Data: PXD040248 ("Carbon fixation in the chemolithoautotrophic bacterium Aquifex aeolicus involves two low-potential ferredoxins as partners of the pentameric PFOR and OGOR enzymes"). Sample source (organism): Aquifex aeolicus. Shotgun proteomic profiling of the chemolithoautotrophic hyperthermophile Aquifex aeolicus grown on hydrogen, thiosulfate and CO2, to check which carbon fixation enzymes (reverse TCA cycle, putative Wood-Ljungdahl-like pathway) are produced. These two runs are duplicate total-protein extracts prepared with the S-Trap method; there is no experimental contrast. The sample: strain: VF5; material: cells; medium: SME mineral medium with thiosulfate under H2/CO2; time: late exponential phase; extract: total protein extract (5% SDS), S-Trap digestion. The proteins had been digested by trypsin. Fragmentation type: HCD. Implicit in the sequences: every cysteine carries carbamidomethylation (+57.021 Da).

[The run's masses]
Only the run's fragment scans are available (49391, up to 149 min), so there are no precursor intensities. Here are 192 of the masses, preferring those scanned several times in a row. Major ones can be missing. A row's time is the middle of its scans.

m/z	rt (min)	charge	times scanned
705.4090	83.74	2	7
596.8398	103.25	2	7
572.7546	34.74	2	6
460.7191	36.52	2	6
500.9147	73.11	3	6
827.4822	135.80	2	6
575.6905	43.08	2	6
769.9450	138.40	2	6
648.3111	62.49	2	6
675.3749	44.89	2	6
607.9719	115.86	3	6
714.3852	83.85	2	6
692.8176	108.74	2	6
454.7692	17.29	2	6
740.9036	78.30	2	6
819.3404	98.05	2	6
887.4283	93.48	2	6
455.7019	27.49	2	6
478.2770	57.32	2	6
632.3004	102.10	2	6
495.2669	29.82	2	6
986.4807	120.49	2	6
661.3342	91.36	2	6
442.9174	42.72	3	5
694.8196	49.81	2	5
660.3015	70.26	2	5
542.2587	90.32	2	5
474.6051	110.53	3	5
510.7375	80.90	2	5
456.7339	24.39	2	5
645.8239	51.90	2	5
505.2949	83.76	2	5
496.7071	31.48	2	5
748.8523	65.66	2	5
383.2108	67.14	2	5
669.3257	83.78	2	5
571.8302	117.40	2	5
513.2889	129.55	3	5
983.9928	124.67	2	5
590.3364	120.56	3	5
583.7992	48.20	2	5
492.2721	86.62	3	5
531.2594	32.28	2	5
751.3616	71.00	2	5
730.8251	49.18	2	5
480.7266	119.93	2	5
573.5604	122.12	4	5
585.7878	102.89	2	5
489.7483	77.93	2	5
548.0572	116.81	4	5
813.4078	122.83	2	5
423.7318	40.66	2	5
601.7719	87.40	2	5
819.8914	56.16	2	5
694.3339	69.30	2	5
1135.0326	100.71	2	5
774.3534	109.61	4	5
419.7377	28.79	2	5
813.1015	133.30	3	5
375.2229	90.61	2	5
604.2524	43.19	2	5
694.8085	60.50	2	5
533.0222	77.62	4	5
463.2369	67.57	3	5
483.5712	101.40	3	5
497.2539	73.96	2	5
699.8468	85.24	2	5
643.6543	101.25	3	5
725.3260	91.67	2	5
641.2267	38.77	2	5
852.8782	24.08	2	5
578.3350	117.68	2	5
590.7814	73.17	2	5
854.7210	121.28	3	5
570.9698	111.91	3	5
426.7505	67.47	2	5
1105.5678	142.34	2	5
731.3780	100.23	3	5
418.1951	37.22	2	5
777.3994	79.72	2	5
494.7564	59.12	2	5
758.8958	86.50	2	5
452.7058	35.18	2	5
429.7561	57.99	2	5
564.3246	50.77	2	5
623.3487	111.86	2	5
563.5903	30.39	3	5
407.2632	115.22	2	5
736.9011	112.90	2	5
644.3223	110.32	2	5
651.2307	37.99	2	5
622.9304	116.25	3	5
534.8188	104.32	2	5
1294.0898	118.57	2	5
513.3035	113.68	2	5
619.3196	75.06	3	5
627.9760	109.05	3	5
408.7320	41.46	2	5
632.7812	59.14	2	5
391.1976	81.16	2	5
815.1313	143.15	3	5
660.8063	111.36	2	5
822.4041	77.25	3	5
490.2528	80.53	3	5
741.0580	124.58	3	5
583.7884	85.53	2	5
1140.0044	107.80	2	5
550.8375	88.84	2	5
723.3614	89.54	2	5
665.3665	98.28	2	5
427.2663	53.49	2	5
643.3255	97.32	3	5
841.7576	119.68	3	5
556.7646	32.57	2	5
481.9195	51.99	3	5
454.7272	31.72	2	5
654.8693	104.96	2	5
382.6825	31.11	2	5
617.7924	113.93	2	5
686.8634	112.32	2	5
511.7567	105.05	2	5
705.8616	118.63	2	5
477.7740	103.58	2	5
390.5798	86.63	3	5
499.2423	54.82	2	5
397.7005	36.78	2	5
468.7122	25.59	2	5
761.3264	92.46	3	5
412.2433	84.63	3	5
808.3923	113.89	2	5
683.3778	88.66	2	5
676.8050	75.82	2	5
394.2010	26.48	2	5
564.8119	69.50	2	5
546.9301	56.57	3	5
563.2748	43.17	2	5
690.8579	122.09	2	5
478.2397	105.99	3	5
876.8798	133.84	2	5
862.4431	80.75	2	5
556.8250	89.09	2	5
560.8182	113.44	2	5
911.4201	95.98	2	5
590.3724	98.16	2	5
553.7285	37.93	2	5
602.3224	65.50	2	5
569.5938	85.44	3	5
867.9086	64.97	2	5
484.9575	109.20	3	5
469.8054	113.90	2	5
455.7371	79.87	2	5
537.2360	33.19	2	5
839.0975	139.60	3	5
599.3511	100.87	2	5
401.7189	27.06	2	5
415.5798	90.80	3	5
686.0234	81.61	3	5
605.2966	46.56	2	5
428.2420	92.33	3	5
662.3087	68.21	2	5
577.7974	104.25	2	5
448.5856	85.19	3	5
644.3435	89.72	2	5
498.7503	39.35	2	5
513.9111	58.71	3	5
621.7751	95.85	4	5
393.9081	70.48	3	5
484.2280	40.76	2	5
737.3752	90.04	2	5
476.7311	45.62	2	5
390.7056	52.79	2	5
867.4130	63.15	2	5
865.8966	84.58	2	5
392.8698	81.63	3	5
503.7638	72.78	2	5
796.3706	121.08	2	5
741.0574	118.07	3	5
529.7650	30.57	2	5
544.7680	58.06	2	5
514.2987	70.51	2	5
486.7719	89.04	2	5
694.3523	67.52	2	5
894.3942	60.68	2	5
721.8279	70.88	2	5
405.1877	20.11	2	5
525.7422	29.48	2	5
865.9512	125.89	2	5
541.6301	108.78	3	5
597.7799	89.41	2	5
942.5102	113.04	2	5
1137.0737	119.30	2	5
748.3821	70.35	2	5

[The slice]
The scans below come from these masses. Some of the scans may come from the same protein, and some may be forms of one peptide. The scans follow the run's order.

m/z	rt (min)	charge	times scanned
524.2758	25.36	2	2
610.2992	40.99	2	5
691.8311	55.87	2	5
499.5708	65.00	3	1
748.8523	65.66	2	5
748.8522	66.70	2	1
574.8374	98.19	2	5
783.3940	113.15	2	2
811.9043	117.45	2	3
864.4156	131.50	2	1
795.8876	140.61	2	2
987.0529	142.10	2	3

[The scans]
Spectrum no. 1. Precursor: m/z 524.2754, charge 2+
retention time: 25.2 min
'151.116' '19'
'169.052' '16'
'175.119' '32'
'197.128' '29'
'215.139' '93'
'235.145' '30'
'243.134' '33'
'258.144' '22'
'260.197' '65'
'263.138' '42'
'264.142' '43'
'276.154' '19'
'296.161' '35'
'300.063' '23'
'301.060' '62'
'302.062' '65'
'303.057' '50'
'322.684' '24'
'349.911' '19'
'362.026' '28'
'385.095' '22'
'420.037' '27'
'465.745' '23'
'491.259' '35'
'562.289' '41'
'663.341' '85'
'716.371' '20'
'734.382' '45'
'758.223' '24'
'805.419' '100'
Peptide: EIAATASTQR (99%)
From: Fructose-1,6-bisphosphate aldolase/phosphatase (fbp, O67659)
Marked peaks: y8 = 805.419, a2 = 215.139, y6 = 663.341, y7 = 734.382, y5 = 562.289, b3-H2O = 296.161, y4 = 491.259, b2 = 243.134, y1 = 175.119, y7-H2O = 716.371

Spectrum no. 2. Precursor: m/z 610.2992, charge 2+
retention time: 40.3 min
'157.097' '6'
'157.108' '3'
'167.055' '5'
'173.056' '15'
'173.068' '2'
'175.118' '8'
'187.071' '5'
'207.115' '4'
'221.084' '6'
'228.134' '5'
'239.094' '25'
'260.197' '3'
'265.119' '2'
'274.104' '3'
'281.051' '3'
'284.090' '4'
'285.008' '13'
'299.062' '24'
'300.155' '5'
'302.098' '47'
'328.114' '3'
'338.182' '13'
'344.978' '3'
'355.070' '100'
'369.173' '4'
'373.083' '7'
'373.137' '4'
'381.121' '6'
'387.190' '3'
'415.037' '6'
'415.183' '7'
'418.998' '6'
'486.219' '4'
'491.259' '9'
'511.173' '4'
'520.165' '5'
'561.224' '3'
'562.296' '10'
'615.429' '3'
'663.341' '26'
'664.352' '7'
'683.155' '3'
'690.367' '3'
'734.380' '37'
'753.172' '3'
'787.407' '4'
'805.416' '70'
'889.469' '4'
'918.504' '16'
Compared with scan 1, this peptide measures about 172.05 Da heavier. Recurring here: scan 1's y1, y4, y5, y6, y7 and y8. Moved by the same mass: that scan's b2 to 415.183 (b4 here).
Peptide: DGEIAATASTQR (99%)
From: Fructose-1,6-bisphosphate aldolase/phosphatase (fbp, O67659)
Marked peaks: y8 = 805.416, b3 = 302.098, y7 = 734.380, y6 = 663.341, y9 = 918.504, b2 = 173.056, y5 = 562.296, y4 = 491.259, y1 = 175.118, b4 = 415.183, int. GEI = 300.155, int. GE = 187.071, b5 = 486.219, y8-H2O = 787.407, b3-H2O = 284.090, a3 = 274.104, a4 = 387.190, y1-H2O = 157.108

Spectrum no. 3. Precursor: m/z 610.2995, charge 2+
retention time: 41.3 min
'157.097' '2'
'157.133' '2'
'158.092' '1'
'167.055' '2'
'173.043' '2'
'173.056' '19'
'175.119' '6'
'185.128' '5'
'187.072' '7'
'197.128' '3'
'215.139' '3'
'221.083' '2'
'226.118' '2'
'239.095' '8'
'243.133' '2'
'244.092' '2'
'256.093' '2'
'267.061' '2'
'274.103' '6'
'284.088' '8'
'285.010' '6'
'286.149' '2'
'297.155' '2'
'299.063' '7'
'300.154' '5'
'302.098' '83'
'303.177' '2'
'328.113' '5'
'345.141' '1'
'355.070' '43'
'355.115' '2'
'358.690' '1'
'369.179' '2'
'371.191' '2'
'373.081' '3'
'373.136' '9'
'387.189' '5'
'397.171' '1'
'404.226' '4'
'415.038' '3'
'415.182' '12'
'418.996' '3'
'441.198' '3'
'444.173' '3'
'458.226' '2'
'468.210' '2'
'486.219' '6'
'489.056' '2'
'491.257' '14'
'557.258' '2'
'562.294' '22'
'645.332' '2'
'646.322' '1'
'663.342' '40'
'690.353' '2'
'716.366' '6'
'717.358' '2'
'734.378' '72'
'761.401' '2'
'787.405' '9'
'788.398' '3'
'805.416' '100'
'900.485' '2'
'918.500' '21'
Same precursor as scan 2. Shared peaks include that scan's b5, y1, y4, y5, y6, y7, y8 and y9.
Peptide: DGEIAATASTQR (99%)
From: Fructose-1,6-bisphosphate aldolase/phosphatase (fbp, O67659)
Marked peaks: y8 = 805.416, b3 = 302.098, y7 = 734.378, y6 = 663.342, y5 = 562.294, y9 = 918.500, b2 = 173.056, y4 = 491.257, b4 = 415.182, y8-H2O = 787.405, b3-H2O = 284.088, int. GE = 187.072, a3 = 274.103, y7-H2O = 716.366, b5 = 486.219, y1 = 175.119, int. GEI = 300.154, int. IA = 185.128, a4 = 387.189, y3 = 404.226, int. EI-CO = 215.139, y6-H2O = 645.332, int. EI = 243.133, b5-H2O = 468.210, int. IA-CO = 157.133, a5 = 458.226, y9-H2O = 900.485, b6 = 557.258, y7-NH3 = 717.358, y2 = 303.177, y2-NH3 = 286.149, int. GEIA = 371.191, b4-H2O = 397.171, y7-H2O 2+ = 358.690, y1-NH3 = 158.092

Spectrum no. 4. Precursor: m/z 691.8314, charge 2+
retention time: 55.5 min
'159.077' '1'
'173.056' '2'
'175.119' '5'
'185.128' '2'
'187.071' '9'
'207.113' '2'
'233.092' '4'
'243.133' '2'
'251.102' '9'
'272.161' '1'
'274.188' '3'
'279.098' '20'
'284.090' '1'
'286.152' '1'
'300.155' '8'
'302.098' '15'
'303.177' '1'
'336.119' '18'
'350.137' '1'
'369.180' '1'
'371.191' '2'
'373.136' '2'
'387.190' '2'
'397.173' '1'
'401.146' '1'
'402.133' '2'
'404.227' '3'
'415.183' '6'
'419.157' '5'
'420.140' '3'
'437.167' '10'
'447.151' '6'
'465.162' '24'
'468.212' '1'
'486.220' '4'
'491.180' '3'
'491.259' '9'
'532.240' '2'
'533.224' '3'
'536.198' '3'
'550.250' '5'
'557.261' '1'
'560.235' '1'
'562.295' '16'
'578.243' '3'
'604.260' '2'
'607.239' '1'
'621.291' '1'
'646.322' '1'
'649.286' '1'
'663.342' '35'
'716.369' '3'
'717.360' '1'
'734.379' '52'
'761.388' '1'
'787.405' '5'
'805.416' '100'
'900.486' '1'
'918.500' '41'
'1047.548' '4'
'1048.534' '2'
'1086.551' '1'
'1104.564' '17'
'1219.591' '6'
Relative to scan 3, the neutral mass is about 163.06 Da heavier. Shared peaks include that scan's y2, y3, y4, y5, y6, y7, y8 and y9. Moved by the same mass: scan 3's b2 to 336.119 (b3 here), b3 to 465.162 (b4 here), b4 to 578.243 (b5 here), b5 to 649.286 (b6 here).
Peptide: YDGEIAATASTQR (99%)
From: Fructose-1,6-bisphosphate aldolase/phosphatase (fbp, O67659)
Marked peaks: y8 = 805.416, y7 = 734.379, y9 = 918.500, y6 = 663.342, b4 = 465.162, b2 = 279.098, b3 = 336.119, y11 = 1104.564, y5 = 562.295, int. DGE = 302.098, a4 = 437.167, a2 = 251.102, int. GE = 187.071, y4 = 491.259, int. GEI = 300.155, y12 = 1219.591, int. DGEI = 415.183, b4-H2O = 447.151, a5 = 550.250, y1 = 175.119, y8-H2O = 787.405, y10 = 1047.548, y3 = 404.227, b5 = 578.243, y7-H2O = 716.369, int. GEIA = 371.191, int. EI = 243.133, int. DG = 173.056, int. IA = 185.128, y9-H2O = 900.486, int. DGE-H2O = 284.090, b6 = 649.286, y2 = 303.177, y2-NH3 = 286.152, int. AS = 159.077, y7-NH3 = 717.360, y11-H2O = 1086.551, y6-NH3 = 646.322, b5-H2O = 560.235, a6 = 621.291

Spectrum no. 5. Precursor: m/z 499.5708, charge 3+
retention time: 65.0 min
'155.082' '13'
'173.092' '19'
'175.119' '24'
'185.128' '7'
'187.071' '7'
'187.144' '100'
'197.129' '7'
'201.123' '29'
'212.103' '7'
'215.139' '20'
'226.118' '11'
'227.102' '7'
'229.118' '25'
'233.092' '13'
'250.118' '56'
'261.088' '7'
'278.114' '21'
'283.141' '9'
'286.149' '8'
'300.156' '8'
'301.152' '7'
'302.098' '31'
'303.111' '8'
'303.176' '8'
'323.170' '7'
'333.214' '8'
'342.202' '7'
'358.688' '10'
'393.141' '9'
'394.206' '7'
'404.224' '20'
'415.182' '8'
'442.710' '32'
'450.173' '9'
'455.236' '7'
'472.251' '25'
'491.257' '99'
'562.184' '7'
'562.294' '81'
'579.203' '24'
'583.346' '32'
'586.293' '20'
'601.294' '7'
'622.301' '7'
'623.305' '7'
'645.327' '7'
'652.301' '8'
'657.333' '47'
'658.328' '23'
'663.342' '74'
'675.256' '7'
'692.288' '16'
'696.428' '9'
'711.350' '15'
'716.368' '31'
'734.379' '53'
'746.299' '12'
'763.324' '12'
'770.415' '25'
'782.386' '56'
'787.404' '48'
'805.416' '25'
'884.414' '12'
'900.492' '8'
Compared with scan 4, the neutral mass is about 114.04 Da heavier. Recurring here: scan 4's y1, y2, y3, y4, y5, y6, y7 and y8. Shifted by that mass: that scan's b2 to 393.141 (b3 here), b4 to 579.203 (b5 here), b5 to 692.288 (b6 here), b6 to 763.324 (b7 here).
Peptide: NYDGEIAATASTQR (99%)
From: Fructose-1,6-bisphosphate aldolase/phosphatase (fbp, O67659)
Marked peaks: y4 = 491.257, y5 = 562.294, y6 = 663.342, a2 = 250.118, y7 = 734.379, y8-H2O = 787.404, y7-H2O = 716.368, int. DGE = 302.098, y8 = 805.416, y1 = 175.119, b5 = 579.203, b2 = 278.114, y3 = 404.224, int. AT = 173.092, b6 = 692.288, int. AT-H2O = 155.082, b7-NH3 = 746.299, b7 = 763.324, y7-H2O 2+ = 358.688, b3 = 393.141, int. GEI = 300.156, int. DGEI = 415.182, y9-H2O = 900.492, y2-NH3 = 286.149, y2 = 303.176, y8-H2O 2+ = 394.206, y12-H2O 2+ = 601.294, int. GE = 187.071, b6-NH3 = 675.256, int. IA = 185.128, y6-H2O = 645.327, b2-NH3 = 261.088, y6-H2O 2+ = 323.170

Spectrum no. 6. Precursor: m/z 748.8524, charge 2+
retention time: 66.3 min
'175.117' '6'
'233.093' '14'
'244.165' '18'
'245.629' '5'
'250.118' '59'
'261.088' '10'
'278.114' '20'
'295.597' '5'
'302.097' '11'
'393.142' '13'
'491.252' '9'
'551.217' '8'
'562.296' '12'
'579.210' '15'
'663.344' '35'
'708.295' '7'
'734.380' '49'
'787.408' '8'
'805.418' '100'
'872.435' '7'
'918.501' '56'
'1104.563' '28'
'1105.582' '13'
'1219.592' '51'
Same neutral mass as scan 5, at another charge. Shared peaks include that scan's b3, b5, y1, y4, y5, y6, y7 and y8.
Peptide: NYDGEIAATASTQR (99%)
From: Fructose-1,6-bisphosphate aldolase/phosphatase (fbp, O67659)
Marked peaks: y8 = 805.418, a2 = 250.118, y9 = 918.501, y12 = 1219.592, y7 = 734.380, y6 = 663.344, y11 = 1104.563, b2 = 278.114, b5 = 579.210, b3 = 393.142, y5 = 562.296, int. DGE = 302.097, b2-NH3 = 261.088, y4 = 491.252, y8-H2O = 787.408, y1 = 175.117

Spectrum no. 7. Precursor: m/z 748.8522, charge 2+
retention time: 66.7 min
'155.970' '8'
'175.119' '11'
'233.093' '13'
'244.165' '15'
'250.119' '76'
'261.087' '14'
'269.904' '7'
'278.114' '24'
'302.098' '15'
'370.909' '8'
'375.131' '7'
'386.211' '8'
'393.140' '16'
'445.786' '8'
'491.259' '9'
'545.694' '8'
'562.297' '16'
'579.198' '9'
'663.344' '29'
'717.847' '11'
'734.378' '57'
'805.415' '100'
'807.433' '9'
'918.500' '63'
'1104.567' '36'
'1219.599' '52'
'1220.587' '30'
Same precursor as scan 6 and at about the same time. Recurring here: that scan's y4, y5, y6, y7, y8, y9, y11 and y12.
Peptide: NYDGEIAATASTQR (99%)
From: Fructose-1,6-bisphosphate aldolase/phosphatase (fbp, O67659)
Marked peaks: y8 = 805.415, a2 = 250.119, y9 = 918.500, y7 = 734.378, y12 = 1219.599, y11 = 1104.567, y6 = 663.344, b2 = 278.114, b3 = 393.140, y5 = 562.297, int. DGE = 302.098, b2-NH3 = 261.087, y1 = 175.119, y4 = 491.259, b5 = 579.198, y3-H2O = 386.211, b3-H2O = 375.131

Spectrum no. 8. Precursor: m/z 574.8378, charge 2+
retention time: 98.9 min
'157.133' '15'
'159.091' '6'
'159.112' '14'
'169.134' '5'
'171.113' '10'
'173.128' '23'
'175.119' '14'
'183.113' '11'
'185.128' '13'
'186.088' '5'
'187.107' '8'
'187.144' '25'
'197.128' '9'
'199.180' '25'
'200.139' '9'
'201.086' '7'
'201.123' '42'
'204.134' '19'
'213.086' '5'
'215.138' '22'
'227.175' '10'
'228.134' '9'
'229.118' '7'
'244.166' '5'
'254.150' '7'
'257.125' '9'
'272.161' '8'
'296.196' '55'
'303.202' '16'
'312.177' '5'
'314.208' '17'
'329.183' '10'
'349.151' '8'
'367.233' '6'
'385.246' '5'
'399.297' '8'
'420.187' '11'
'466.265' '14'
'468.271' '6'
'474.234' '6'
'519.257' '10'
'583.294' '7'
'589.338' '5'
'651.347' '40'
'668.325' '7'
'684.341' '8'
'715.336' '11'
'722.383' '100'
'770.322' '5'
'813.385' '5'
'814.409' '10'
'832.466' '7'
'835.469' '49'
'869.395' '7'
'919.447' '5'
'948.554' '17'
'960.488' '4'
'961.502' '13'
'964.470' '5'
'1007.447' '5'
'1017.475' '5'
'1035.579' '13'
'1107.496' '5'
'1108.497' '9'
Peptide: LSLIAGQYVGK (99%)
From: Fructose-1,6-bisphosphate aldolase/phosphatase (fbp, O67659)
Marked peaks: y7 = 722.383, b3-H2O = 296.196, y8 = 835.469, b2 = 201.123, y6 = 651.347, int. LI-CO = 199.180, a2 = 173.128, y2 = 204.134, b3 = 314.208, y9 = 948.554, y3 = 303.202, int. IA-CO = 157.133, y4 = 466.265, y10 = 1035.579, int. IA = 185.128, b2-H2O = 183.113, int. AGQY = 420.187, int. LI = 227.175, int. AGQ = 257.125, int. GQY = 349.151, y2-NH3 = 187.107, int. SLIA = 385.246, int. GQ = 186.088

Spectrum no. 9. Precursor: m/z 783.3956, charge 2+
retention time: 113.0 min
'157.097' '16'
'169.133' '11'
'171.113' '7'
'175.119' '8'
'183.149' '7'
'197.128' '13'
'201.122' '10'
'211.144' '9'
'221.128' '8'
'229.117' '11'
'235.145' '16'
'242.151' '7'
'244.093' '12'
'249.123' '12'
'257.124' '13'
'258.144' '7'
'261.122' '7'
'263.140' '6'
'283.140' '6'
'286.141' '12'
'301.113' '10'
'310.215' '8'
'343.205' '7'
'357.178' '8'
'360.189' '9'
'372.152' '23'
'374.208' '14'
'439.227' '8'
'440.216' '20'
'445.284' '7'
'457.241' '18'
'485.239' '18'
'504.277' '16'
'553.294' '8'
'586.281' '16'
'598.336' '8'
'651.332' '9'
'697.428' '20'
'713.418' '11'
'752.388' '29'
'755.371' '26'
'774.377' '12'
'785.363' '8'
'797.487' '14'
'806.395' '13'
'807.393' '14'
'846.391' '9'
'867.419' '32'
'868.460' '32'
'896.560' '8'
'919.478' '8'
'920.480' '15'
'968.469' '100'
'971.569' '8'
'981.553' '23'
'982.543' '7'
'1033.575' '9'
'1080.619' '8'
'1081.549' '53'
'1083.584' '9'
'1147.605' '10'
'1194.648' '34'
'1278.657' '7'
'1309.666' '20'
Peptide: AGQDLLTDTFSGNVK (99%)
From: Fructose-1,6-bisphosphate aldolase/phosphatase (fbp, O67659)
Marked peaks: y9 = 968.469, y10 = 1081.549, y11 = 1194.648, y8 = 867.419, y7 = 752.388, b4 = 372.152, y12 = 1309.666, a5 = 457.241, b5 = 485.239, y5 = 504.277, b3 = 257.124, parent-H2O 2+ = 774.377, int. GQD = 301.113, int. QDL = 357.178

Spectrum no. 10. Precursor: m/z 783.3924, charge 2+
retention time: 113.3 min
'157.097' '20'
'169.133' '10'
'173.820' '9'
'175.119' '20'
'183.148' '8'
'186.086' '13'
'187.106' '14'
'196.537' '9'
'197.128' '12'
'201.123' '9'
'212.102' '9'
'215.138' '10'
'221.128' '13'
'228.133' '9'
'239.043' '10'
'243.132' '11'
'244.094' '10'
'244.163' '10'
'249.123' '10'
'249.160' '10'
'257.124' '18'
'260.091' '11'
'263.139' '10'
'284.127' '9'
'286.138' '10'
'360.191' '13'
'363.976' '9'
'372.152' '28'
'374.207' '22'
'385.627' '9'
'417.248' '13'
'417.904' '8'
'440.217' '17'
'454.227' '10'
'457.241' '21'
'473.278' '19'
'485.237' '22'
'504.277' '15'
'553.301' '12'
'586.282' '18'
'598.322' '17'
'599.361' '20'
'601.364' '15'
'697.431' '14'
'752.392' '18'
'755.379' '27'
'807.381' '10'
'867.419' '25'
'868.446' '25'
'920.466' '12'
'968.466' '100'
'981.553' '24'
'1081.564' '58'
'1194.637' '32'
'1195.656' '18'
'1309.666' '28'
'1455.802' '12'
Same precursor as scan 9 and at about the same time. The peaks in common include scan 9's b5, y5, y7, y8, y9, y10, y11 and y12.
Peptide: AGQDLLTDTFSGNVK (99%)
From: Fructose-1,6-bisphosphate aldolase/phosphatase (fbp, O67659)
Marked peaks: y9 = 968.466, y10 = 1081.564, y11 = 1194.637, y12 = 1309.666, b4 = 372.152, y8 = 867.419, b5 = 485.237, a5 = 457.241, y7 = 752.392, b3 = 257.124, b6 = 598.322, y5 = 504.277, y4 = 417.248

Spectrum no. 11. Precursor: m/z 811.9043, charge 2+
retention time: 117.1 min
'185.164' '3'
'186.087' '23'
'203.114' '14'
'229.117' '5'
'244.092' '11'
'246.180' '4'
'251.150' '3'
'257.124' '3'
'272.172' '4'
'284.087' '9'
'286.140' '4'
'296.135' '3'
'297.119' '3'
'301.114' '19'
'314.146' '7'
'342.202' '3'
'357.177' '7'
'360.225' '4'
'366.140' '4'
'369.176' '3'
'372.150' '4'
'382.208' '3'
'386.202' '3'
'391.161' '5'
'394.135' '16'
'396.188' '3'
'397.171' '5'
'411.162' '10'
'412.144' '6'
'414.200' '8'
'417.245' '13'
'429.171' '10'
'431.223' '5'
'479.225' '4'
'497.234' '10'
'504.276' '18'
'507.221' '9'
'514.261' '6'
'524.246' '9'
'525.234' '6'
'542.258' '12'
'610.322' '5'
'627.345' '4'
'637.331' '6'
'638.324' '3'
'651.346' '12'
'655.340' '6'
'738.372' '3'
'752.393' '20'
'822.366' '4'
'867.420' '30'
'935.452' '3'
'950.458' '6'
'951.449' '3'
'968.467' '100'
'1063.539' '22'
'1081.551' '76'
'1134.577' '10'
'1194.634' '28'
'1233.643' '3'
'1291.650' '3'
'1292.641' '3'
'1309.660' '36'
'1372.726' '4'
Compared with scan 9, the neutral mass is about 57.02 Da heavier. Shared peaks include scan 9's y5, y7, y8, y9, y10, y11 and y12. Shifted by that mass: that scan's b3 to 314.146 (b4 here), b4 to 429.171 (b5 here), b5 to 542.258 (b6 here).
Peptide: GAGQDLLTDTFSGNVK (99%)
From: Fructose-1,6-bisphosphate aldolase/phosphatase (fbp, O67659)
Marked peaks: y9 = 968.467, y10 = 1081.551, y12 = 1309.660, y8 = 867.420, y11 = 1194.634, b3 = 186.087, y10-H2O = 1063.539, y7 = 752.393, int. GQD = 301.114, y5 = 504.276, y4 = 417.245, b6 = 542.258, y6 = 651.346, int. QD = 244.092, b5-H2O = 411.162, b5 = 429.171, b6-H2O = 524.246, int. GQDL = 414.200, int. QDL = 357.177, b4 = 314.146, b5-NH3 = 412.144, b7-H2O = 637.331, a6 = 514.261, y9-H2O = 950.458, b7 = 655.340, b6-NH3 = 525.234, int. DL = 229.117, int. AGQD = 372.150, a7 = 627.345, y2 = 246.180, y3 = 360.225, y9-NH3 = 951.449, b8-H2O = 738.372, y12-NH3 = 1292.641, int. DLL = 342.202, int. AGQ = 257.124, b4-NH3 = 297.119, y12-H2O = 1291.650, b4-H2O = 296.135

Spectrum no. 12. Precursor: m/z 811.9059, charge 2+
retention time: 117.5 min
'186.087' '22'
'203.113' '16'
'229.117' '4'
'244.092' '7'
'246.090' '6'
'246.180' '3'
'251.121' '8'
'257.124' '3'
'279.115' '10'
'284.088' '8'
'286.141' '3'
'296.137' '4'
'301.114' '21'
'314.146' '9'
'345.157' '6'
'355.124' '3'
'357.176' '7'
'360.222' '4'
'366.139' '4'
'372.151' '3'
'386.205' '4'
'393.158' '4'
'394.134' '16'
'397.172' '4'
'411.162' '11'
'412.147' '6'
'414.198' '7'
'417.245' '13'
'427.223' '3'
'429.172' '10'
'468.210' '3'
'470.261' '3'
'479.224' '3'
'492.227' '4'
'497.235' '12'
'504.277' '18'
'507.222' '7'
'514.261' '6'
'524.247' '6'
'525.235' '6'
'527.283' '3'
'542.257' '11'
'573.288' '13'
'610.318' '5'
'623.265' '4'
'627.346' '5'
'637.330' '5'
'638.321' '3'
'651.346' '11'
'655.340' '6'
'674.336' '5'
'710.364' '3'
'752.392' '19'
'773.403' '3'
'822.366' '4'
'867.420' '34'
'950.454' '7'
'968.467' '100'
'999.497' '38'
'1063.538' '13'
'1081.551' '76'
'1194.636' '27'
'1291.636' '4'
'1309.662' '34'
The same precursor as scan 11 and at about the same time. Shared peaks include scan 11's y5, y6, y7, y8, y9, y10, y11 and y12.
Peptide: GAGQDLLTDTFSGNVK (99%)
From: Fructose-1,6-bisphosphate aldolase/phosphatase (fbp, O67659)
Marked peaks: y9 = 968.467, y10 = 1081.551, y8 = 867.420, y12 = 1309.662, y11 = 1194.636, b3 = 186.087, int. GQD = 301.114, y7 = 752.392, y5 = 504.277, y10-H2O = 1063.538, y4 = 417.245, b5-H2O = 411.162, b6 = 542.257, y6 = 651.346, b5 = 429.172, b4 = 314.146, y9-H2O = 950.454, int. GQDL = 414.198, int. QD = 244.092, int. QDL = 357.176, b5-NH3 = 412.147, a6 = 514.261, b6-H2O = 524.247, b6-NH3 = 525.235, b7 = 655.340, b7-H2O = 637.330, a7 = 627.346, y3 = 360.222, b4-H2O = 296.137, int. DL = 229.117, int. AGQD = 372.151, y2 = 246.180, int. AGQ = 257.124, int. QDLL = 470.261, y13-H2O 2+ = 710.364

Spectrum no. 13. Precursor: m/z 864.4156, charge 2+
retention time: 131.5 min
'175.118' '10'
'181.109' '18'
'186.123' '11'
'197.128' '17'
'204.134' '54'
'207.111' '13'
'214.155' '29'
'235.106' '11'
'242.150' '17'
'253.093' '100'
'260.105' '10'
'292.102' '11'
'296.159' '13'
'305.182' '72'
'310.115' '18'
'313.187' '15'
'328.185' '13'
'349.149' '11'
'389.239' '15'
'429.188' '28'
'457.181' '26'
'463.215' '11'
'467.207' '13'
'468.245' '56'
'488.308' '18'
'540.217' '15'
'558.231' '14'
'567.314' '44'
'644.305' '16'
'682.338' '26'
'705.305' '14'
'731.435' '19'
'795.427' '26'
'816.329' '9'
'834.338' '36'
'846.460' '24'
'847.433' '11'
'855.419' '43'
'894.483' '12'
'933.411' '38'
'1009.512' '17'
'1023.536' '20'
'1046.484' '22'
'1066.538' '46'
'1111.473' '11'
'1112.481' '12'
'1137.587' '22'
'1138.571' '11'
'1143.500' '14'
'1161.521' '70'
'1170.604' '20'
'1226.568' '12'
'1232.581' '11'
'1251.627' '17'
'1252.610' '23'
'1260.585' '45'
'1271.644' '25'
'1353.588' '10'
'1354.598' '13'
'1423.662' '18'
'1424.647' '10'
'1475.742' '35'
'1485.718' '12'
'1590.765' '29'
Peptide: HDGFTFEVLDVYTGK (99%)
From: Fructose-1,6-bisphosphate aldolase/phosphatase (fbp, O67659)
Marked peaks: b2 = 253.093, y3 = 305.182, b10 = 1161.521, y4 = 468.245, y2 = 204.134, b11 = 1260.585, y5 = 567.314, parent-H2O 2+ = 855.419, b8 = 933.411, b7 = 834.338, y13 = 1475.742, y14 = 1590.765, a4 = 429.188, b4 = 457.181, y6 = 682.338, y7 = 795.427, y11 = 1271.644, b9 = 1046.484, y9 = 1023.536, y10 = 1170.604, b12 = 1423.662, b3 = 310.115, b5-H2O = 540.217, b5 = 558.231, b6 = 705.305, b10-H2O = 1143.500, b8 2+ = 467.207, int. VLD = 328.185, y8 = 894.483, b3-H2O = 292.102, y2-H2O = 186.123, b7-H2O = 816.329

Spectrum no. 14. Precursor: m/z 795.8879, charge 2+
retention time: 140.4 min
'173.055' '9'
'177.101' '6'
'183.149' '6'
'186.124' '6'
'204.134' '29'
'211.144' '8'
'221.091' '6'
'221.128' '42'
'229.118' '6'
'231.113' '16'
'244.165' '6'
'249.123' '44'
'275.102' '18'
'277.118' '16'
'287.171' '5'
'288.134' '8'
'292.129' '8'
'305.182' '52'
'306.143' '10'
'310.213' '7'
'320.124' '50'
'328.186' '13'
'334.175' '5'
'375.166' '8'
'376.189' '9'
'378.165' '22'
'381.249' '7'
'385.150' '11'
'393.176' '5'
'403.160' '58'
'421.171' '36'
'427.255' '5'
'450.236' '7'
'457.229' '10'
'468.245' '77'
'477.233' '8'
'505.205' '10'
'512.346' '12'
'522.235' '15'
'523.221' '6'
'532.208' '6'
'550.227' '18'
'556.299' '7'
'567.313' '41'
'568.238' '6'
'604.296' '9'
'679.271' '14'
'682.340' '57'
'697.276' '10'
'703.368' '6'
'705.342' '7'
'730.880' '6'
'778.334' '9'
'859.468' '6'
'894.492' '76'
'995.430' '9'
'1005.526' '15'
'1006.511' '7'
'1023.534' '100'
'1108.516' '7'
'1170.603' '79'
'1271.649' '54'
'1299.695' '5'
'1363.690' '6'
Compared with scan 13, the neutral mass is about 137.06 Da lighter. Recurring here: that scan's y3, y4, y5, y6, y8, y9, y10 and y11. Moved by the same mass: scan 13's b3 to 173.055 (b2 here), b4 to 320.124 (b3 here), b5 to 421.171 (b4 here), b6 to 568.238 (b5 here), b7 to 697.276 (b6 here).
Peptide: DGFTFEVLDVYTGK (99%)
From: Fructose-1,6-bisphosphate aldolase/phosphatase (fbp, O67659)
Marked peaks: y9 = 1023.534, y10 = 1170.603, y4 = 468.245, y8 = 894.492, b4-H2O = 403.160, y6 = 682.340, y11 = 1271.649, y3 = 305.182, b3 = 320.124, int. FT = 249.123, int. FT-CO = 221.128, y5 = 567.313, b4 = 421.171, y2 = 204.134, int. TFE = 378.165, b5-H2O = 550.227, int. FT-H2O = 231.113, int. FE = 277.118, y9-H2O = 1005.526, b6-H2O = 679.271, int. VLD = 328.186, int. EVLD = 457.229, int. GFT = 306.143, b6 = 697.276, b7-H2O = 778.334, b2 = 173.055, int. FEV = 376.189, int. GFT-H2O = 288.134, a3 = 292.129, int. TFEV = 477.233, y4-H2O = 450.236, y9-NH3 = 1006.511, b5 = 568.238, y2-H2O = 186.124, int. EV = 229.118, a4 = 393.176, y3-H2O = 287.171, int. VLDV = 427.255

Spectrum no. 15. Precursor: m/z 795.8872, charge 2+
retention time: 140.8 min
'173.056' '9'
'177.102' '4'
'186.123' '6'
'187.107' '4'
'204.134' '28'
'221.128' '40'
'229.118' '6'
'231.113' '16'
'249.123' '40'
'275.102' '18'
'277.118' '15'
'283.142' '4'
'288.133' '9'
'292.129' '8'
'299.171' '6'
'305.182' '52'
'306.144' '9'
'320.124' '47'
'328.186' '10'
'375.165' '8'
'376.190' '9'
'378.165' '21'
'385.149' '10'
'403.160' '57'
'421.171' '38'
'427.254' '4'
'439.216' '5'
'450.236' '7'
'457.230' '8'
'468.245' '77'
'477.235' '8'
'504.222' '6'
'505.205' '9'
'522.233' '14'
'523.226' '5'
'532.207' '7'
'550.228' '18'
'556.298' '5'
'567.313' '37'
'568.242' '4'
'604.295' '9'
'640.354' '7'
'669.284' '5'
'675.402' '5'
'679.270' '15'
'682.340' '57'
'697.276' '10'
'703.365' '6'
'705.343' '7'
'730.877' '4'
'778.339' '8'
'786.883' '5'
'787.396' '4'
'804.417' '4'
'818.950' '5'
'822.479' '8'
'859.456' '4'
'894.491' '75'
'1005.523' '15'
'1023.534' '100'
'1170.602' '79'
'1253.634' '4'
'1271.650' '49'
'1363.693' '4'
Same precursor as scan 14 and at about the same time. The peaks in common include scan 14's y3, y4, y5, y6, y8, y9, y10 and y11.
Peptide: DGFTFEVLDVYTGK (99%)
From: Fructose-1,6-bisphosphate aldolase/phosphatase (fbp, O67659)
Marked peaks: y9 = 1023.534, y10 = 1170.602, y4 = 468.245, y8 = 894.491, b4-H2O = 403.160, y6 = 682.340, y3 = 305.182, y11 = 1271.650, b3 = 320.124, int. FT = 249.123, int. FT-CO = 221.128, b4 = 421.171, y5 = 567.313, y2 = 204.134, int. TFE = 378.165, b5-H2O = 550.228, int. FT-H2O = 231.113, y9-H2O = 1005.523, int. FE = 277.118, b6-H2O = 679.270, b6 = 697.276, int. VLD = 328.186, b2 = 173.056, int. GFT = 306.144, int. GFT-H2O = 288.133, int. EVLD = 457.230, a3 = 292.129, b7-H2O = 778.339, int. TFEV = 477.235, y4-H2O = 450.236, int. EV = 229.118, y2-H2O = 186.123, parent-H2O 2+ = 786.883, a6 = 669.284, b5 = 568.242, y11-H2O = 1253.634, y2-NH3 = 187.107, int. VLDV = 427.254

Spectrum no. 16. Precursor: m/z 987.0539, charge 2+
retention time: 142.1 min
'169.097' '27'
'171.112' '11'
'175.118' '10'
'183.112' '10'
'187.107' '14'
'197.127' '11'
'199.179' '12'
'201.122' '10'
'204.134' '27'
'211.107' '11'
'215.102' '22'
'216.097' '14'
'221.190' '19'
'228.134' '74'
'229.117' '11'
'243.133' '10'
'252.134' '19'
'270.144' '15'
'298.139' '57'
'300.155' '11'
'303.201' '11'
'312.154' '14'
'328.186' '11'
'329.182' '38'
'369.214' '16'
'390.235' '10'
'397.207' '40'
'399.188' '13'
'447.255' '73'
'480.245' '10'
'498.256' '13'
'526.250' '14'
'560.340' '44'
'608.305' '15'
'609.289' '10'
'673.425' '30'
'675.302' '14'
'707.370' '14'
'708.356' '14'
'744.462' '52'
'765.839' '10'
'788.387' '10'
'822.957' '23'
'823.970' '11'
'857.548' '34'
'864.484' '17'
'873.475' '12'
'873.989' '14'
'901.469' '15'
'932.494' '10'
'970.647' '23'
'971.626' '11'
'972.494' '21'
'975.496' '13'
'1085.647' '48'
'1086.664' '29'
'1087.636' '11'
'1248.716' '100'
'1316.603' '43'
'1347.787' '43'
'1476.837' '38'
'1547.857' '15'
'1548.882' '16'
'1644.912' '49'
Peptide: LNTPAEVYDLLALIGSVGK (99%)
From: Fructose-1,6-bisphosphate aldolase/phosphatase (fbp, O67659)
Marked peaks: y12 = 1248.716, b2 = 228.134, y5 = 447.255, int. PAE = 298.139, y8 = 744.462, y16 = 1644.912, y11 = 1085.647, y6 = 560.340, y13 = 1347.787, int. PAEV = 397.207, b3 = 329.182, y14 = 1476.837, y9 = 857.548, y7 = 673.425, y2 = 204.134, int. PA = 169.097, y16 2+ = 822.957, int. TPA-H2O = 252.134, y17-H2O 2+ = 864.484, y15 = 1547.857, b6-H2O = 608.305, int. TPA = 270.144, b3-NH3 = 312.154, int. NT = 216.097, y2-NH3 = 187.107, b7-H2O = 707.370, b7-NH3 = 708.356, int. TPAE = 399.188, y17 2+ = 873.475, b2-NH3 = 211.107, int. EV = 229.117, int. AEV = 300.155, int. IG = 171.112, y3 = 303.201, b5-NH3 = 480.245, b6-NH3 = 609.289, y4 = 390.235, int. EV-CO = 201.122

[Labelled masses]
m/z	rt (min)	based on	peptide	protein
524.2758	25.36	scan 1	EIAATASTQR	fbp
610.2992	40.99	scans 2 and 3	DGEIAATASTQR	fbp
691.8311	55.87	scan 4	YDGEIAATASTQR	fbp
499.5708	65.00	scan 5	NYDGEIAATASTQR	fbp
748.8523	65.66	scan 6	NYDGEIAATASTQR	fbp
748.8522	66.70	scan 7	NYDGEIAATASTQR	fbp
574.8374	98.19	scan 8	LSLIAGQYVGK	fbp
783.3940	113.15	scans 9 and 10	AGQDLLTDTFSGNVK	fbp
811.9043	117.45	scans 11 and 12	GAGQDLLTDTFSGNVK	fbp
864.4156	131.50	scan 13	HDGFTFEVLDVYTGK	fbp
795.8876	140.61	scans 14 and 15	DGFTFEVLDVYTGK	fbp
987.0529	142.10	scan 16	LNTPAEVYDLLALIGSVGK	fbp

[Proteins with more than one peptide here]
- Scans 1, 2, 3, 4, 5, 6, 7, 8, 9, 10, 11, 12, 13, 14, 15 and 16: 10 peptides of Fructose-1,6-bisphosphate aldolase/phosphatase (fbp, O67659). These scans cover residues 91-106, 162-176, 180-198 and 207-231 of its 381 residues.